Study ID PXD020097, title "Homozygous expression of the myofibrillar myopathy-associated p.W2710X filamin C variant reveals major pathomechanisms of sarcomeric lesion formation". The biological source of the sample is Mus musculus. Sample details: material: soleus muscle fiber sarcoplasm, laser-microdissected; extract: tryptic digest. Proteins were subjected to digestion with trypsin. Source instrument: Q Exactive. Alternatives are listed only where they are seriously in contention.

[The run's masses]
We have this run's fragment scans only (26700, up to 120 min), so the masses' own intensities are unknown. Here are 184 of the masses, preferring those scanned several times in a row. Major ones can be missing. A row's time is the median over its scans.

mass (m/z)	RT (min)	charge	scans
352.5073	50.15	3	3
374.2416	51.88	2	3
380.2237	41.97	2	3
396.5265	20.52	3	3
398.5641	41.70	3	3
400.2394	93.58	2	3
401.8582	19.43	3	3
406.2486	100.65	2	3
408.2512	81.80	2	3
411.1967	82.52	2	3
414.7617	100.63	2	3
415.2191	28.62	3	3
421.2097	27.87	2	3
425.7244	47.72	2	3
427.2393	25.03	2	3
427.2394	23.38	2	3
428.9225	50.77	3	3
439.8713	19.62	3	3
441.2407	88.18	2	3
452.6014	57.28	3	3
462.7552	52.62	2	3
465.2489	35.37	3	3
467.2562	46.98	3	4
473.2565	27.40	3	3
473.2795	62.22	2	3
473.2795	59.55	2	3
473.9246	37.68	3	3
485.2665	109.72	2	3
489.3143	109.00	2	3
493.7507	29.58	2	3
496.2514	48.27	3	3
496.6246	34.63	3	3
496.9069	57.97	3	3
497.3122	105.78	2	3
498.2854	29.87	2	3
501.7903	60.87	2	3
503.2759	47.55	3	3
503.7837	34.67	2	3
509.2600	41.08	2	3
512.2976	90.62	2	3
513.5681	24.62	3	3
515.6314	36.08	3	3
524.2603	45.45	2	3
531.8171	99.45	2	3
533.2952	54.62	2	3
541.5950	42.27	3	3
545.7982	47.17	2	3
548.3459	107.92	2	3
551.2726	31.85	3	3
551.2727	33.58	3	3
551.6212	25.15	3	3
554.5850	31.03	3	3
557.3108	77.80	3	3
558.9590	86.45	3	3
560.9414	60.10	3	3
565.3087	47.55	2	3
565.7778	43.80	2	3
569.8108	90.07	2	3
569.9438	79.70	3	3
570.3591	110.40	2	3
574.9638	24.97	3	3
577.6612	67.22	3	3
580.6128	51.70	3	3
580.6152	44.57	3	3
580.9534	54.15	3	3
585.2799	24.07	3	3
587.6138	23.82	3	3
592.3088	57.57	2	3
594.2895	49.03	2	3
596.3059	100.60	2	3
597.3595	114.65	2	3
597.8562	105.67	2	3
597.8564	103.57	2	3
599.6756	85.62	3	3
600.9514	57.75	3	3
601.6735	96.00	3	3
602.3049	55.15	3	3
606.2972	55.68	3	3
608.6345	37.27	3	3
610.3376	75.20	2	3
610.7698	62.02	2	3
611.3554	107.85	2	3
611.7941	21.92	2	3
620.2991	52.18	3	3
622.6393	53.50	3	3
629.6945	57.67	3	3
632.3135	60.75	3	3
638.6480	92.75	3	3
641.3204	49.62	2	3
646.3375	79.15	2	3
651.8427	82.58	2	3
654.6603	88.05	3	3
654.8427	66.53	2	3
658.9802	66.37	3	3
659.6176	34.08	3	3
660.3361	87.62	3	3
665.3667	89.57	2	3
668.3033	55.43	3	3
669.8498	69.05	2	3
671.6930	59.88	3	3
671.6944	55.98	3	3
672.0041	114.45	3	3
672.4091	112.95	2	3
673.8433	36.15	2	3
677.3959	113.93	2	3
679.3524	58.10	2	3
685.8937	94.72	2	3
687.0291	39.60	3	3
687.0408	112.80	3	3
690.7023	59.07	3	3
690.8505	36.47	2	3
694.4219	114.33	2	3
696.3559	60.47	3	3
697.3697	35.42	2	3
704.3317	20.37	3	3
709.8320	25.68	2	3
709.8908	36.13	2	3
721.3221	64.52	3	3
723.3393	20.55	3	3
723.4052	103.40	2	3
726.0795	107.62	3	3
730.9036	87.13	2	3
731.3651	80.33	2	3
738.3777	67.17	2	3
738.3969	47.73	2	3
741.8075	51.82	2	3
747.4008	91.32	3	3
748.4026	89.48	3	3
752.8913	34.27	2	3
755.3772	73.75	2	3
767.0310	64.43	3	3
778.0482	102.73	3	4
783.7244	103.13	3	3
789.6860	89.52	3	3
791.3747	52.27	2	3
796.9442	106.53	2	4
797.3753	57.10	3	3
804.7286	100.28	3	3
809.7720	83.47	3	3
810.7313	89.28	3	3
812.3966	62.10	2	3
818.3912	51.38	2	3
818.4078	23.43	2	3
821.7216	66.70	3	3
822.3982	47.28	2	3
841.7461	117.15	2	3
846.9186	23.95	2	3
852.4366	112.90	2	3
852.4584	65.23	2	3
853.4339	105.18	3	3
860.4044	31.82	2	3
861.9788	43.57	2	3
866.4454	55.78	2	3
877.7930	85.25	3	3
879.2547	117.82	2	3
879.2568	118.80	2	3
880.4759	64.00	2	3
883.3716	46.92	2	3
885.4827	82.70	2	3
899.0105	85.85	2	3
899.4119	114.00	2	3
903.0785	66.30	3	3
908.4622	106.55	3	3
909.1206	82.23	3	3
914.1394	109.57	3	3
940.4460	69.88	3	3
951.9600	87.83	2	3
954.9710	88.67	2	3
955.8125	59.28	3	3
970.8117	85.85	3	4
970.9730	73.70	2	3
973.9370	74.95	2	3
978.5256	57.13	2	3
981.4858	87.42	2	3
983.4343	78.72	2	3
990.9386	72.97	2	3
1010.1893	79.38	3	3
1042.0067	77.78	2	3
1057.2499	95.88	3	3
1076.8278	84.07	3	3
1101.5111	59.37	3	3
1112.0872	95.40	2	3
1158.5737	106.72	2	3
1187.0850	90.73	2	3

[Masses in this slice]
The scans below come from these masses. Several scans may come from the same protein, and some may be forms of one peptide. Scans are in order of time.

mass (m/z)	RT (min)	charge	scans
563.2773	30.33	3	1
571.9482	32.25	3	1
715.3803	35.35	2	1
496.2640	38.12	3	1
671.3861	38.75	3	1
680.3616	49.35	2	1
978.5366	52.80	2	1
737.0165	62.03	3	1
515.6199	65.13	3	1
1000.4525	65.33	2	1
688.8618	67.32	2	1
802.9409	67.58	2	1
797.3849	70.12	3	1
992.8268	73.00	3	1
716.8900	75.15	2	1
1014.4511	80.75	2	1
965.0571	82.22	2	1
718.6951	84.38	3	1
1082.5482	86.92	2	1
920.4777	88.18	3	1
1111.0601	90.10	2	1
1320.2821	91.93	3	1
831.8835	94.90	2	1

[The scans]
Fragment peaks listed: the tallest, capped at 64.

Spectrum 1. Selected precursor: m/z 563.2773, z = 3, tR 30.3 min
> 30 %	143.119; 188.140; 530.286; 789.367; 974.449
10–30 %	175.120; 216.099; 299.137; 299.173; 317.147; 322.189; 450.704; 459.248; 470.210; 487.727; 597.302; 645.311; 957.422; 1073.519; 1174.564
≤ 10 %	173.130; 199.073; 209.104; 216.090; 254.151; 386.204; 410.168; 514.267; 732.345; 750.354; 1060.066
Candidates:
#1 (cam)-IQSQTVGQGSDAHFR (0.75)
Source protein: Titin (Ttn, A2ASS6), if the peptide is right
Assignments: [(175.120, "y1"), (322.189, "y2"), (459.248, "y3"), (530.286, "y4"), (645.311, "y5"), (732.345, "y6"), (789.367, "y7"), (974.449, "y9"), (487.727, "y9++"), (1073.519, "y10"), (1174.564, "y11"), (299.173, "b2"), (386.204, "b3"), (514.267, "b4"), (450.704, "y8-NH3++"), (957.422, "y9-NH3"), (750.354, "y14-H2O++"), (597.302, "b5-H2O"), (143.119, "a1"), (209.104, "internal-AH"), (216.099, "internal-QS"), (299.137, "internal-SQT-H2O"), (317.147, "internal-SQT")]

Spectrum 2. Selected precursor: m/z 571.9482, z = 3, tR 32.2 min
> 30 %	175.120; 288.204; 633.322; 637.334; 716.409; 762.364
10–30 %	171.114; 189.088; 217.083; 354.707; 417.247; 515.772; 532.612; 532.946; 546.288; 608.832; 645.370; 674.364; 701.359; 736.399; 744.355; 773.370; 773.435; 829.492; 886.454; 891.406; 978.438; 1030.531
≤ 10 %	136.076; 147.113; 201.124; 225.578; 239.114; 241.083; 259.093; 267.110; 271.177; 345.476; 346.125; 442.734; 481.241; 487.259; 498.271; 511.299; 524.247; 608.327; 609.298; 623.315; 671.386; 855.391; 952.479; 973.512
Candidates:
#1 ITHEK(fo)VSEESEELR (0.90)
Source protein: Titin (Ttn, A2ASS6)
Assignments: [(175.120, "y1"), (288.204, "y2"), (417.247, "y3"), (546.288, "y4"), (633.322, "y5"), (762.364, "y6"), (891.406, "y7"), (978.438, "y8"), (481.241, "b4"), (637.334, "b5"), (736.399, "b6"), (952.479, "b8"), (271.177, "y2-NH3"), (744.355, "y6-H2O"), (189.088, "internal-SE-CO"), (217.083, "internal-SE"), (239.114, "internal-TH"), (241.083, "internal-EE-H2O"), (259.093, "internal-EE"), (267.110, "internal-HE"), (346.125, "internal-SEE"), (524.247, "internal-THEK(fo)")]

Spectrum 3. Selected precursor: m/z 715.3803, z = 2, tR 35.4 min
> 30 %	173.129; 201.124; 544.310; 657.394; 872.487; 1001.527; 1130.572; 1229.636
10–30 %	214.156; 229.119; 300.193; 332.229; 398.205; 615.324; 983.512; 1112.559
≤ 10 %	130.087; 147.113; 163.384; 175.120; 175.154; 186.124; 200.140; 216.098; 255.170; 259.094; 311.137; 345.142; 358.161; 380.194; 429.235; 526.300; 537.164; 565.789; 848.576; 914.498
Candidates:
#1 SLVEESQLPDGKK (0.99)
Source protein: Titin (Ttn, A2ASS6)
Assignments: [(147.113, "y1"), (332.229, "y3"), (544.310, "y5"), (657.394, "y6"), (872.487, "y8"), (1001.527, "y9"), (1130.572, "y10"), (565.789, "y10++"), (1229.636, "y11"), (615.324, "y11++"), (201.124, "b2"), (300.193, "b3"), (429.235, "b4"), (983.512, "b9"), (130.087, "y1-NH3"), (526.300, "y5-H2O"), (1112.559, "y10-H2O"), (173.129, "a2"), (186.124, "internal-GK"), (216.098, "internal-SQ"), (229.119, "internal-VE"), (259.094, "internal-EE"), (345.142, "internal-ESQ"), (358.161, "internal-VEE"), (398.205, "internal-PDGK")]

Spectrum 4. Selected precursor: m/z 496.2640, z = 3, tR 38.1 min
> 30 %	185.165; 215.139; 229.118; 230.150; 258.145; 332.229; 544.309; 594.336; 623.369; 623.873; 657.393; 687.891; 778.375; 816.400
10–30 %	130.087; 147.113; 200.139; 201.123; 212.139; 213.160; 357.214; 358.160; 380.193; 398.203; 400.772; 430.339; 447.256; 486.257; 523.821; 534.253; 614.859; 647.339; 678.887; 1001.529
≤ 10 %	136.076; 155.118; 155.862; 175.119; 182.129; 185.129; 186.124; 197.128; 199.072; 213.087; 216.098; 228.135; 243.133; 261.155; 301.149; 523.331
Relative to scan 3, the neutral mass is about 57.02 Da heavier. The peaks in common include scan 3's y1, y3, y5, y6 and y9. Moved by the same mass: scan 3's b2 to 258.145, b3 to 357.214, b4 to 486.257.
Candidates:
#1 (cam)-SLVEESQLPDGKK (0.70)
Source protein: Titin (Ttn, A2ASS6), if the peptide is right
Assignments: [(147.113, "y1"), (332.229, "y3"), (447.256, "y4"), (544.309, "y5"), (657.393, "y6"), (1001.529, "y9"), (258.145, "b2"), (357.214, "b3"), (486.257, "b4"), (130.087, "y1-NH3"), (230.150, "a2"), (301.149, "internal-DGK"), (358.160, "internal-VEE"), (398.203, "internal-PDGK")]

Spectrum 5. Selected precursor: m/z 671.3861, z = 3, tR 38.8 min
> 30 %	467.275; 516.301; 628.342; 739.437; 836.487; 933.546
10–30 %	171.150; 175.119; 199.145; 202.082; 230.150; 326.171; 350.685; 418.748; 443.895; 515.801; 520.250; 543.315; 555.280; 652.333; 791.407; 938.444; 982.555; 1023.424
Candidates:
#1 VVTKPKEEAPPPPVPEVAK (0.90)
Source protein: a variant or close relative of Titin (Ttn, A2ASS6)
Assignments: [(543.315, "y5"), (739.437, "y7"), (836.487, "y8"), (418.748, "y8++"), (933.546, "y9"), (467.275, "y9++"), (515.801, "y10++"), (199.145, "b2"), (982.555, "b9"), (171.150, "a2"), (230.150, "internal-TK"), (326.171, "internal-VPE"), (555.280, "internal-PKEEA"), (652.333, "internal-PKEEAP")]

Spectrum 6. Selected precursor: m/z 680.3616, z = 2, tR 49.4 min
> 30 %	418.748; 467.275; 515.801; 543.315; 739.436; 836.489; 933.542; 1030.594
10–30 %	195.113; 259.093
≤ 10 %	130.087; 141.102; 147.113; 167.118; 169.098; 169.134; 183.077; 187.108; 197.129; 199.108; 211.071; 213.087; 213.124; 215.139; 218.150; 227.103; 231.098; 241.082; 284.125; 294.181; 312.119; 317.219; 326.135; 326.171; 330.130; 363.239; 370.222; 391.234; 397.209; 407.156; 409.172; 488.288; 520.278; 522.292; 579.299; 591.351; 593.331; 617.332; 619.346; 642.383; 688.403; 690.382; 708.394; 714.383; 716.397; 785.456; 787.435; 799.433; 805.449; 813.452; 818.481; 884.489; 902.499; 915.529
Against scan 5, this peptide measures about 652.43 Da lighter. Recurring here: scan 5's y5, y7, y8, y8++, y9, y9++ and y10++. Shifted by that mass: that scan's b9 to 330.130 (b3 here).
Candidates:
#1 EEAPPPPVPEVAK (0.99)
Source protein: a variant or close relative of Titin (Ttn, A2ASS6)
Assignments: [(147.113, "y1"), (218.150, "y2"), (317.219, "y3"), (543.315, "y5"), (642.383, "y6"), (739.436, "y7"), (370.222, "y7++"), (836.489, "y8"), (418.748, "y8++"), (933.542, "y9"), (467.275, "y9++"), (1030.594, "y10"), (515.801, "y10++"), (259.093, "b2"), (330.130, "b3"), (130.087, "y1-NH3"), (818.481, "y8-H2O"), (915.529, "y9-H2O"), (241.082, "b2-H2O"), (312.119, "b3-H2O"), (409.172, "b4-H2O"), (231.098, "a2"), (141.102, "internal-AP-CO"), (167.118, "internal-PP-CO"), (169.098, "internal-AP"), (169.134, "internal-PV-CO"), (195.113, "internal-PP"), (197.129, "internal-PV"), (199.108, "internal-PE-CO"), (227.103, "internal-PE"), (294.181, "internal-PPV"), (326.171, "internal-VPE"), (391.234, "internal-PPPV"), (397.209, "internal-PEVA"), (488.288, "internal-PPPPV"), (520.278, "internal-PPVPE"), (522.292, "internal-PVPEV"), (593.331, "internal-PVPEVA"), (617.332, "internal-PPPVPE"), (619.346, "internal-PPVPEV")]

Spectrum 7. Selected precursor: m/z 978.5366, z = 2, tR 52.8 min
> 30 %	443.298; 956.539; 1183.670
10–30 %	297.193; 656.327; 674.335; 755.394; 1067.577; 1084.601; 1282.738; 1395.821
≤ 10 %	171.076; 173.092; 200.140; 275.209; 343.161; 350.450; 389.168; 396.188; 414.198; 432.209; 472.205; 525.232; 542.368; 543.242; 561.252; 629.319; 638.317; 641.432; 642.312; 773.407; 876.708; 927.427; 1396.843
Candidates:
#1 ATSTAELVVQGEEVVPAKK (0.99)
Source protein: Titin (Ttn, A2ASS6)
Assignments: [(275.209, "y2"), (443.298, "y4"), (542.368, "y5"), (641.432, "y6"), (956.539, "y9"), (1084.601, "y10"), (1183.670, "y11"), (1282.738, "y12"), (1395.821, "y13"), (173.092, "b2"), (432.209, "b5"), (561.252, "b6"), (674.335, "b7"), (773.407, "b8"), (1067.577, "y10-NH3"), (343.161, "b4-H2O"), (414.198, "b5-H2O"), (543.242, "b6-H2O"), (656.327, "b7-H2O"), (755.394, "b8-H2O"), (200.140, "internal-AK"), (297.193, "internal-PAK"), (389.168, "internal-STAE")]

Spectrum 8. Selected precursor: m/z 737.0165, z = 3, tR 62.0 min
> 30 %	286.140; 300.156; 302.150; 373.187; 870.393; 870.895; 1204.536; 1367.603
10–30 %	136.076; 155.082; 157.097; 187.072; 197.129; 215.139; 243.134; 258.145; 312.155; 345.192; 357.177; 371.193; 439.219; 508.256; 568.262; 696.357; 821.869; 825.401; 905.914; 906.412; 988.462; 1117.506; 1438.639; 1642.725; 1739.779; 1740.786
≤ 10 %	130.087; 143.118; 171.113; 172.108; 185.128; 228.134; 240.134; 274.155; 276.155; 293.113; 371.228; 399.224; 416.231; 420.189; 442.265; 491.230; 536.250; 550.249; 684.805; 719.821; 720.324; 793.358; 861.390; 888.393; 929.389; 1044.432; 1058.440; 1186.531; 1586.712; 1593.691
Candidates:
#1 VGEIAPGFAYSEYEKEYEK (0.99)
Source protein: Titin (Ttn, A2ASS6)
Assignments: [(276.155, "y2"), (439.219, "y3"), (568.262, "y4"), (696.357, "y5"), (825.401, "y6"), (988.462, "y7"), (1117.506, "y8"), (1204.536, "y9"), (1367.603, "y10"), (1438.639, "y11"), (719.821, "y11++"), (793.358, "y12++"), (1642.725, "y13"), (821.869, "y13++"), (1739.779, "y14"), (870.393, "y14++"), (905.914, "y15++"), (157.097, "b2"), (286.140, "b3"), (399.224, "b4"), (130.087, "y1-NH3"), (550.249, "y4-H2O"), (1186.531, "y9-H2O"), (861.390, "y14-H2O++"), (258.145, "a3"), (371.228, "a4"), (155.082, "internal-PG"), (185.128, "internal-IA"), (187.072, "internal-GE"), (215.139, "internal-EI-CO"), (243.134, "internal-EI"), (293.113, "internal-EY"), (300.156, "internal-GEI"), (302.150, "internal-PGF"), (371.193, "internal-GEIA"), (373.187, "internal-APGF"), (536.250, "internal-PGFAY"), (136.076, "immonium Y"), (720.324, "y11++ iso1"), (870.895, "y14++ iso1"), (906.412, "y15++ iso1"), (1740.786, "y14 iso1")]

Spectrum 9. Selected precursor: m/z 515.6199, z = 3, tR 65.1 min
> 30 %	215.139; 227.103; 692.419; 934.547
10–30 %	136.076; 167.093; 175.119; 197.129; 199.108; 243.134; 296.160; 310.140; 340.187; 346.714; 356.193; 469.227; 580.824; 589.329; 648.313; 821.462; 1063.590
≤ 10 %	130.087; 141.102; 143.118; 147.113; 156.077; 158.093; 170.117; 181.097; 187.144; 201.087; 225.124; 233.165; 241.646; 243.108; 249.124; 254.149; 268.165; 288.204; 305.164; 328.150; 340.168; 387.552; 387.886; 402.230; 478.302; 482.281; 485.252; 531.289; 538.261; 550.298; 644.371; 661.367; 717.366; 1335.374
Candidates:
#1 EIAAPELEPLH(cam)LR (0.90)
Source protein: Titin (Ttn, A2ASS6)
Assignments: [(175.119, "y1"), (288.204, "y2"), (482.281, "y3"), (241.646, "y3++"), (692.419, "y5"), (346.714, "y5++"), (821.462, "y6"), (934.547, "y7"), (1063.590, "y8"), (580.824, "y9++"), (243.134, "b2"), (158.093, "y1-NH3"), (402.230, "y6-H2O++"), (225.124, "b2-H2O"), (296.160, "b3-H2O"), (215.139, "a2"), (199.108, "internal-PE-CO"), (227.103, "internal-PE"), (340.187, "internal-PEL"), (469.227, "internal-PELE")]

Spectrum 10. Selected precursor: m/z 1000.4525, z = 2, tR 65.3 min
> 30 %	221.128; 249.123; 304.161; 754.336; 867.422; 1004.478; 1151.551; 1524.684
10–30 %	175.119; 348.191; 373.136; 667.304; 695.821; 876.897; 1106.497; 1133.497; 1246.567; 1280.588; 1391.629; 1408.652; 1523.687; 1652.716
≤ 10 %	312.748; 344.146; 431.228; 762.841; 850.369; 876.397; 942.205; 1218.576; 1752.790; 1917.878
Candidates:
#1 TFVEDQEFHISSFEER (0.99)
Source protein: Titin (Ttn, A2ASS6)
Assignments: [(175.119, "y1"), (304.161, "y2"), (667.304, "y5"), (754.336, "y6"), (867.422, "y7"), (1004.478, "y8"), (1151.551, "y9"), (1280.588, "y10"), (1408.652, "y11"), (1523.687, "y12"), (1652.716, "y13"), (876.397, "y14++"), (249.123, "b2"), (348.191, "b3"), (1133.497, "b9"), (1246.567, "b10"), (1391.629, "y11-NH3"), (695.821, "y11-H2O++"), (221.128, "a2"), (1218.576, "a10"), (344.146, "internal-VED"), (373.136, "internal-EDQ"), (876.897, "y14++ iso1"), (1524.684, "y12 iso1")]

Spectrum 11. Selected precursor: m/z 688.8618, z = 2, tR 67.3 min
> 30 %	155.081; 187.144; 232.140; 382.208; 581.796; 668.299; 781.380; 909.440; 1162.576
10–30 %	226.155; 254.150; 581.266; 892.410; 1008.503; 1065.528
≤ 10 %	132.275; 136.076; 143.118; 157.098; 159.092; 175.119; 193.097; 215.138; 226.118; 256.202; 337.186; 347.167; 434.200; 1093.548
Candidates:
#1 TLPGVQISFSDGR (0.99)
Source protein: Titin (Ttn, A2ASS6)
Assignments: [(175.119, "y1"), (232.140, "y2"), (347.167, "y3"), (434.200, "y4"), (581.266, "y5"), (668.299, "y6"), (781.380, "y7"), (909.440, "y8"), (1008.503, "y9"), (1065.528, "y10"), (1162.576, "y11"), (581.796, "y11++"), (215.138, "b2"), (892.410, "y8-NH3"), (187.144, "a2"), (155.081, "internal-PG"), (157.098, "internal-GV"), (254.150, "internal-PGV"), (382.208, "internal-PGVQ")]

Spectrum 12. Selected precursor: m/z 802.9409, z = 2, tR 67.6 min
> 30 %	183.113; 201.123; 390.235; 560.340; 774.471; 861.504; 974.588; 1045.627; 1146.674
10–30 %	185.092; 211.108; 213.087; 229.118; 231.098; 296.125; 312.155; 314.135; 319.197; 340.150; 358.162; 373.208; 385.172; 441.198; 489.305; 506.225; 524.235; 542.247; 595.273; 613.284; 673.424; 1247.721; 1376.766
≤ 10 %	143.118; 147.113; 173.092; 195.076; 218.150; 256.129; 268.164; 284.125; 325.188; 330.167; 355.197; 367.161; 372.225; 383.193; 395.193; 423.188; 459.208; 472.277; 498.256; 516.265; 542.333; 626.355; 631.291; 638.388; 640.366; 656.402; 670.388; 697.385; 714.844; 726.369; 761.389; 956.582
Candidates:
#1 EVETTALSTIAVATAK (0.99)
Source protein: Titin (Ttn, A2ASS6)
Assignments: [(147.113, "y1"), (218.150, "y2"), (319.197, "y3"), (390.235, "y4"), (489.305, "y5"), (560.340, "y6"), (673.424, "y7"), (774.471, "y8"), (861.504, "y9"), (974.588, "y10"), (1045.627, "y11"), (1146.674, "y12"), (1247.721, "y13"), (1376.766, "y14"), (229.118, "b2"), (358.162, "b3"), (459.208, "b4"), (631.291, "b6"), (372.225, "y4-H2O"), (373.208, "y4-NH3"), (472.277, "y5-NH3"), (542.333, "y6-H2O"), (656.402, "y7-NH3"), (956.582, "y10-H2O"), (211.108, "b2-H2O"), (340.150, "b3-H2O"), (441.198, "b4-H2O"), (542.247, "b5-H2O"), (613.284, "b6-H2O"), (726.369, "b7-H2O"), (201.123, "a2"), (330.167, "a3"), (173.092, "internal-TA"), (213.087, "internal-ET-H2O"), (231.098, "internal-ET")]

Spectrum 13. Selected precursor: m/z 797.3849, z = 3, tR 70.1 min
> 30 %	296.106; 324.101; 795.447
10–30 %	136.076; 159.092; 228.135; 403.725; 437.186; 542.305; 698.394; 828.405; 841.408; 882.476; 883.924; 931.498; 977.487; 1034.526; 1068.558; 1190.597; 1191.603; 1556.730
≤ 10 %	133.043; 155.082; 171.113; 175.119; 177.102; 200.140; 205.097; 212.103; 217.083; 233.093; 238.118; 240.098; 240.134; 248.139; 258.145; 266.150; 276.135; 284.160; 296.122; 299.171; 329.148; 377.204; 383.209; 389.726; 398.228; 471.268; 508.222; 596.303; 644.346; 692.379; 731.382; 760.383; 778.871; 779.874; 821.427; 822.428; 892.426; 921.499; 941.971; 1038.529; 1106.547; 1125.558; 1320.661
Candidates:
#1 C(cam)YLAVQVSEEFDKETTLTEK (0.90)
Source protein: Titin (Ttn, A2ASS6)
Assignments: [(377.204, "y3"), (692.379, "y6"), (821.427, "y7"), (1556.730, "y13"), (778.871, "y13++"), (828.405, "y14++"), (892.426, "y15++"), (941.971, "y16++"), (977.487, "y17++"), (324.101, "b2"), (437.186, "b3"), (508.222, "b4"), (258.145, "y2-H2O"), (883.924, "y15-NH3++"), (1106.547, "y19-H2O++"), (133.043, "a1"), (296.106, "a2"), (171.113, "internal-AV"), (200.140, "internal-VQ-CO"), (217.083, "internal-SE"), (228.135, "internal-VQ"), (299.171, "internal-AVQ"), (136.076, "immonium Y")]

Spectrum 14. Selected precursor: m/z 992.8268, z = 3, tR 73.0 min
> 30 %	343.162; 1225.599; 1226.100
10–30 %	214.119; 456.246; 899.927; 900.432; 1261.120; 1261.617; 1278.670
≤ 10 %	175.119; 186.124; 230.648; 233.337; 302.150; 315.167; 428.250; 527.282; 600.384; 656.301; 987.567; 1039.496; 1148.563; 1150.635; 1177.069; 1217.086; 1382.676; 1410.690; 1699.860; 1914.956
Candidates:
#1 (cam)-VGEIAPGFAYSEYEKEYEKEQALIR (0.90)
Source protein: Titin (Ttn, A2ASS6)
Assignments: [(175.119, "y1"), (600.384, "y5"), (1278.670, "y10"), (1914.956, "y15"), (1148.563, "y18++"), (1177.069, "y19++"), (1225.599, "y20++"), (1261.120, "y21++"), (1410.690, "y24++"), (214.119, "b2"), (343.162, "b3"), (456.246, "b4"), (527.282, "b5"), (1217.086, "y20-NH3++"), (186.124, "a2"), (315.167, "a3"), (428.250, "a4"), (302.150, "internal-PGF"), (1226.100, "y20++ iso1"), (1261.617, "y21++ iso1")]

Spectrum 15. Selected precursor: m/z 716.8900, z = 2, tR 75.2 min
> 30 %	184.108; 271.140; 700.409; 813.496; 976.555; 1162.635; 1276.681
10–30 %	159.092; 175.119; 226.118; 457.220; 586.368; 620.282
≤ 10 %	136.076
Candidates:
#1 (cam)-VNWYLNGQLIR (0.85)
Source protein: Titin (Ttn, A2ASS6)
Assignments: [(175.119, "y1"), (586.368, "y5"), (700.409, "y6"), (813.496, "y7"), (976.555, "y8"), (1162.635, "y9"), (1276.681, "y10"), (271.140, "b2"), (457.220, "b3"), (620.282, "b4"), (136.076, "immonium Y"), (159.092, "immonium W")]

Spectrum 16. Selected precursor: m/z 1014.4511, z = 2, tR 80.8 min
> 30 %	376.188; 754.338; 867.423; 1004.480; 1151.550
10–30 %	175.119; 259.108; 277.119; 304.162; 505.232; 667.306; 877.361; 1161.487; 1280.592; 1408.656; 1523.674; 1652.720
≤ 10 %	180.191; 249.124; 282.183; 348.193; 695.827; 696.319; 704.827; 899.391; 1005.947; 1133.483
Relative to scan 10, the neutral mass is about 28.00 Da heavier. The peaks in common include that scan's y6, y7, y8, y9, y10, y11, y12 and y13. Moved by the same mass: scan 10's b2 to 277.119, b3 to 376.188, b9 to 1161.487.
Candidates:
#1 (fo)-TFVEDQEFHISSFEER (0.90)
Source protein: Titin (Ttn, A2ASS6)
Assignments: [(175.119, "y1"), (304.162, "y2"), (667.306, "y5"), (754.338, "y6"), (867.423, "y7"), (1004.480, "y8"), (1151.550, "y9"), (1280.592, "y10"), (1408.656, "y11"), (704.827, "y11++"), (1523.674, "y12"), (1652.720, "y13"), (277.119, "b2"), (376.188, "b3"), (505.232, "b4"), (877.361, "b7"), (1161.487, "b9"), (695.827, "y11-H2O++"), (696.319, "y11-NH3++"), (259.108, "b2-H2O"), (249.124, "a2"), (348.193, "a3"), (1005.947, "p-NH3++")]

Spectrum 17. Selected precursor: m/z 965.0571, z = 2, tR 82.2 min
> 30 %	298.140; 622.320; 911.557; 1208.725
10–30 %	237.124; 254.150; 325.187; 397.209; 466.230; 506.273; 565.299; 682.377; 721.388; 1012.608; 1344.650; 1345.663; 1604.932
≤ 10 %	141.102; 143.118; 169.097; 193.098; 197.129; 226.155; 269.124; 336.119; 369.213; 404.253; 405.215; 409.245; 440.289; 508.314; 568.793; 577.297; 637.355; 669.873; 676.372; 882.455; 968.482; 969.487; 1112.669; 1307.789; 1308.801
Candidates:
#1 (cam)-VPAPAEVPVTPPTLVSGLK (0.40)
Source protein: Titin (Ttn, A2ASS6), if the peptide is right
Assignments: [(404.253, "y4"), (911.557, "y9"), (1012.608, "y10"), (1208.725, "y12"), (1307.789, "y13"), (1604.932, "y16"), (254.150, "b2"), (325.187, "b3"), (622.320, "b6"), (721.388, "b7"), (226.155, "a2"), (141.102, "internal-PA-CO"), (169.097, "internal-PA"), (197.129, "internal-VP"), (298.140, "internal-PAE"), (397.209, "internal-PAEV"), (409.245, "internal-PPTL"), (466.230, "internal-PAPAE"), (508.314, "internal-PPTLV"), (565.299, "internal-PAPAEV"), (1308.801, "y13 iso1")]

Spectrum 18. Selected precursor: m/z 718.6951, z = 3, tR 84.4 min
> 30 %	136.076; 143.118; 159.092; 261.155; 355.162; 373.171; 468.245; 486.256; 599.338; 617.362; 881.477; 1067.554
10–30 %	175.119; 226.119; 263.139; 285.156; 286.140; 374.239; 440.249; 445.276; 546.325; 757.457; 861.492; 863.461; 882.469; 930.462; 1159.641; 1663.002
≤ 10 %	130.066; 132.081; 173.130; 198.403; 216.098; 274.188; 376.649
Candidates:
#1 (cam)-IDSIISQDSAWYTATAINK (0.75)
Source protein: Titin (Ttn, A2ASS6), if the peptide is right
Assignments: [(261.155, "y2"), (374.239, "y3"), (445.276, "y4"), (546.325, "y5"), (617.362, "y6"), (881.477, "y8"), (1067.554, "y9"), (286.140, "b2"), (373.171, "b3"), (486.256, "b4"), (599.338, "b5"), (863.461, "y8-H2O"), (355.162, "b3-H2O"), (468.245, "b4-H2O"), (143.118, "a1"), (216.098, "internal-SQ"), (136.076, "immonium Y"), (159.092, "immonium W")]

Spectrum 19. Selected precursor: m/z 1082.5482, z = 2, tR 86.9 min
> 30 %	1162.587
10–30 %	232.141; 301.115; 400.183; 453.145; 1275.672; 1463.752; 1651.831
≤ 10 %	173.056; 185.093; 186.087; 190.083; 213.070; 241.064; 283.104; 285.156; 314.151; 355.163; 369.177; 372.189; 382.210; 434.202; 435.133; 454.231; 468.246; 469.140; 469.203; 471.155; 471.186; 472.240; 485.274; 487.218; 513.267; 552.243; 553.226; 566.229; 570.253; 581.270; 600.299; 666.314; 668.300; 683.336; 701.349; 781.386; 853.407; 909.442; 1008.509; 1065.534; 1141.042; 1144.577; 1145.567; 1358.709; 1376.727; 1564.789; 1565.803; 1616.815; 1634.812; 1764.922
Compared with scan 11, the neutral mass is about 787.37 Da heavier. Recurring here: scan 11's y4, y5, y6, y7, y8, y9, y10 and y11.
Candidates:
#1 DGQVISTSTLPGVQISFSDGR (0.99)
Source protein: Titin (Ttn, A2ASS6)
Assignments: [(232.141, "y2"), (434.202, "y4"), (581.270, "y5"), (668.300, "y6"), (781.386, "y7"), (909.442, "y8"), (1008.509, "y9"), (1065.534, "y10"), (1162.587, "y11"), (1275.672, "y12"), (1376.727, "y13"), (1463.752, "y14"), (1564.789, "y15"), (1651.831, "y16"), (1764.922, "y17"), (173.056, "b2"), (301.115, "b3"), (400.183, "b4"), (513.267, "b5"), (600.299, "b6"), (701.349, "b7"), (1144.577, "y11-H2O"), (1145.567, "y11-NH3"), (1358.709, "y13-H2O"), (1634.812, "y16-NH3"), (283.104, "b3-H2O"), (683.336, "b7-H2O"), (372.189, "a4"), (485.274, "a5"), (186.087, "internal-GQ"), (285.156, "internal-GQV"), (382.210, "internal-PGVQ"), (1565.803, "y15 iso1")]

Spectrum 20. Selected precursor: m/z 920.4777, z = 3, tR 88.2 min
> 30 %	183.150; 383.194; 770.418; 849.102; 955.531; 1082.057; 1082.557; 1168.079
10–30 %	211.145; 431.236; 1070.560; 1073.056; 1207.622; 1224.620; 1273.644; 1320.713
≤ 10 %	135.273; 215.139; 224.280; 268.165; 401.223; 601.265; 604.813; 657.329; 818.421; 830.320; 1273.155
Candidates:
#1 LTPIGDPTMVVEWLHDGKPLEAANR (0.90)
Source protein: Titin (Ttn, A2ASS6)
Assignments: [(431.236, "y4"), (770.418, "y7"), (955.531, "y9"), (1070.560, "y10"), (1207.622, "y11"), (1320.713, "y12"), (818.421, "y14++"), (1082.057, "y19++"), (1168.079, "y21++"), (1224.620, "y22++"), (1273.155, "y23++"), (849.102, "y23+++"), (215.139, "b2"), (1073.056, "y19-H2O++"), (183.150, "internal-PI-CO"), (211.145, "internal-PI"), (268.165, "internal-PIG"), (383.194, "internal-PIGD"), (657.329, "internal-PTMVVE"), (1082.557, "y19++ iso1")]

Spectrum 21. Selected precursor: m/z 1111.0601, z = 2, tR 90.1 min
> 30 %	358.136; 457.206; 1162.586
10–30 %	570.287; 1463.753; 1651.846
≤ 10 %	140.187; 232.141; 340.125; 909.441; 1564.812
Candidates:
#1 (cam)-DGQVISTSTLPGVQISFSDGR (0.40)
Source protein: Titin (Ttn, A2ASS6), if the peptide is right
Assignments: [(232.141, "y2"), (909.441, "y8"), (1162.586, "y11"), (1463.753, "y14"), (1564.812, "y15"), (1651.846, "y16"), (358.136, "b3"), (457.206, "b4"), (570.287, "b5"), (340.125, "b3-H2O")]

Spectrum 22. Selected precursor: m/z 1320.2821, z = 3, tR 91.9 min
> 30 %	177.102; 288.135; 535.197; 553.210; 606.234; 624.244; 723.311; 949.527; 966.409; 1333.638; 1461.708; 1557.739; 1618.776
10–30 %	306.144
Candidates:
#1 (cam)-FTC(cam)SAVNEAGTVSTSC(cam)YLAVQVSEEFDKETTLTEK (0.40)
Source protein: Titin (Ttn, A2ASS6), if the peptide is right
Assignments: [(949.527, "y8"), (1461.708, "y26++"), (1618.776, "y29++"), (306.144, "b2"), (553.210, "b4"), (624.244, "b5"), (723.311, "b6"), (966.409, "b8"), (288.135, "b2-H2O"), (535.197, "b4-H2O"), (606.234, "b5-H2O"), (177.102, "a1")]

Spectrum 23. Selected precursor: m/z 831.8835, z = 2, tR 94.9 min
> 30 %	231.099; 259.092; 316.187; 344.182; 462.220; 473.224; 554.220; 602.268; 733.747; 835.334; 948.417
Candidates:
#1 (fo)-TTLEELLEEDGEEK (0.90)
Source protein: Titin (Ttn, A2ASS6)
Assignments: [(462.220, "y4"), (835.334, "y7"), (948.417, "y8"), (231.099, "b2"), (344.182, "b3"), (473.224, "b4"), (602.268, "b5"), (316.187, "a3"), (259.092, "internal-EE")]

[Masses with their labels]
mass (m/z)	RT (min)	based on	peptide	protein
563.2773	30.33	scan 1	(cam)-IQSQTVGQGSDAHFR (uncertain)	Ttn, if the peptide is right
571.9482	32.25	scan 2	ITHEK(fo)VSEESEELR	Ttn
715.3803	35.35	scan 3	SLVEESQLPDGKK	Ttn
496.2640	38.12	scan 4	(cam)-SLVEESQLPDGKK (uncertain)	Ttn, if the peptide is right
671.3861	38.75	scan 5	VVTKPKEEAPPPPVPEVAK	a variant or close relative of Ttn
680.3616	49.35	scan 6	EEAPPPPVPEVAK	a variant or close relative of Ttn
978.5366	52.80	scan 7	ATSTAELVVQGEEVVPAKK	Ttn
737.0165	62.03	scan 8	VGEIAPGFAYSEYEKEYEK	Ttn
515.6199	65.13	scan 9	EIAAPELEPLH(cam)LR	Ttn
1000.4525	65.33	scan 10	TFVEDQEFHISSFEER	Ttn
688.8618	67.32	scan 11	TLPGVQISFSDGR	Ttn
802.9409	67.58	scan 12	EVETTALSTIAVATAK	Ttn
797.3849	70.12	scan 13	C(cam)YLAVQVSEEFDKETTLTEK	Ttn
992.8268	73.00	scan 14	(cam)-VGEIAPGFAYSEYEKEYEKEQALIR	Ttn
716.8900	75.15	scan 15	(cam)-VNWYLNGQLIR	Ttn
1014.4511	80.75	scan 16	(fo)-TFVEDQEFHISSFEER	Ttn
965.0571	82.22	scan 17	(cam)-VPAPAEVPVTPPTLVSGLK (only a guess)	Ttn, if the peptide is right
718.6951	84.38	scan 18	(cam)-IDSIISQDSAWYTATAINK (uncertain)	Ttn, if the peptide is right
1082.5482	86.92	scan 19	DGQVISTSTLPGVQISFSDGR	Ttn
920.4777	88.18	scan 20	LTPIGDPTMVVEWLHDGKPLEAANR	Ttn
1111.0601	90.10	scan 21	(cam)-DGQVISTSTLPGVQISFSDGR (only a guess)	Ttn, if the peptide is right
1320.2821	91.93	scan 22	(cam)-FTC(cam)SAVNEAGTVSTSC(cam)YLAVQVSEEFDKETTLTEK (only a guess)	Ttn, if the peptide is right
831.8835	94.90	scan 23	(fo)-TTLEELLEEDGEEK	Ttn

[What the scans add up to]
- Scans 2, 3, 5, 6, 7, 8, 9, 10, 11, 12, 13, 14, 15, 16, 19, 20 and 23: 16 peptides of Titin (Ttn, A2ASS6) or of its close relatives. Scans 1, 4, 17, 18, 21 and 22 may belong here too.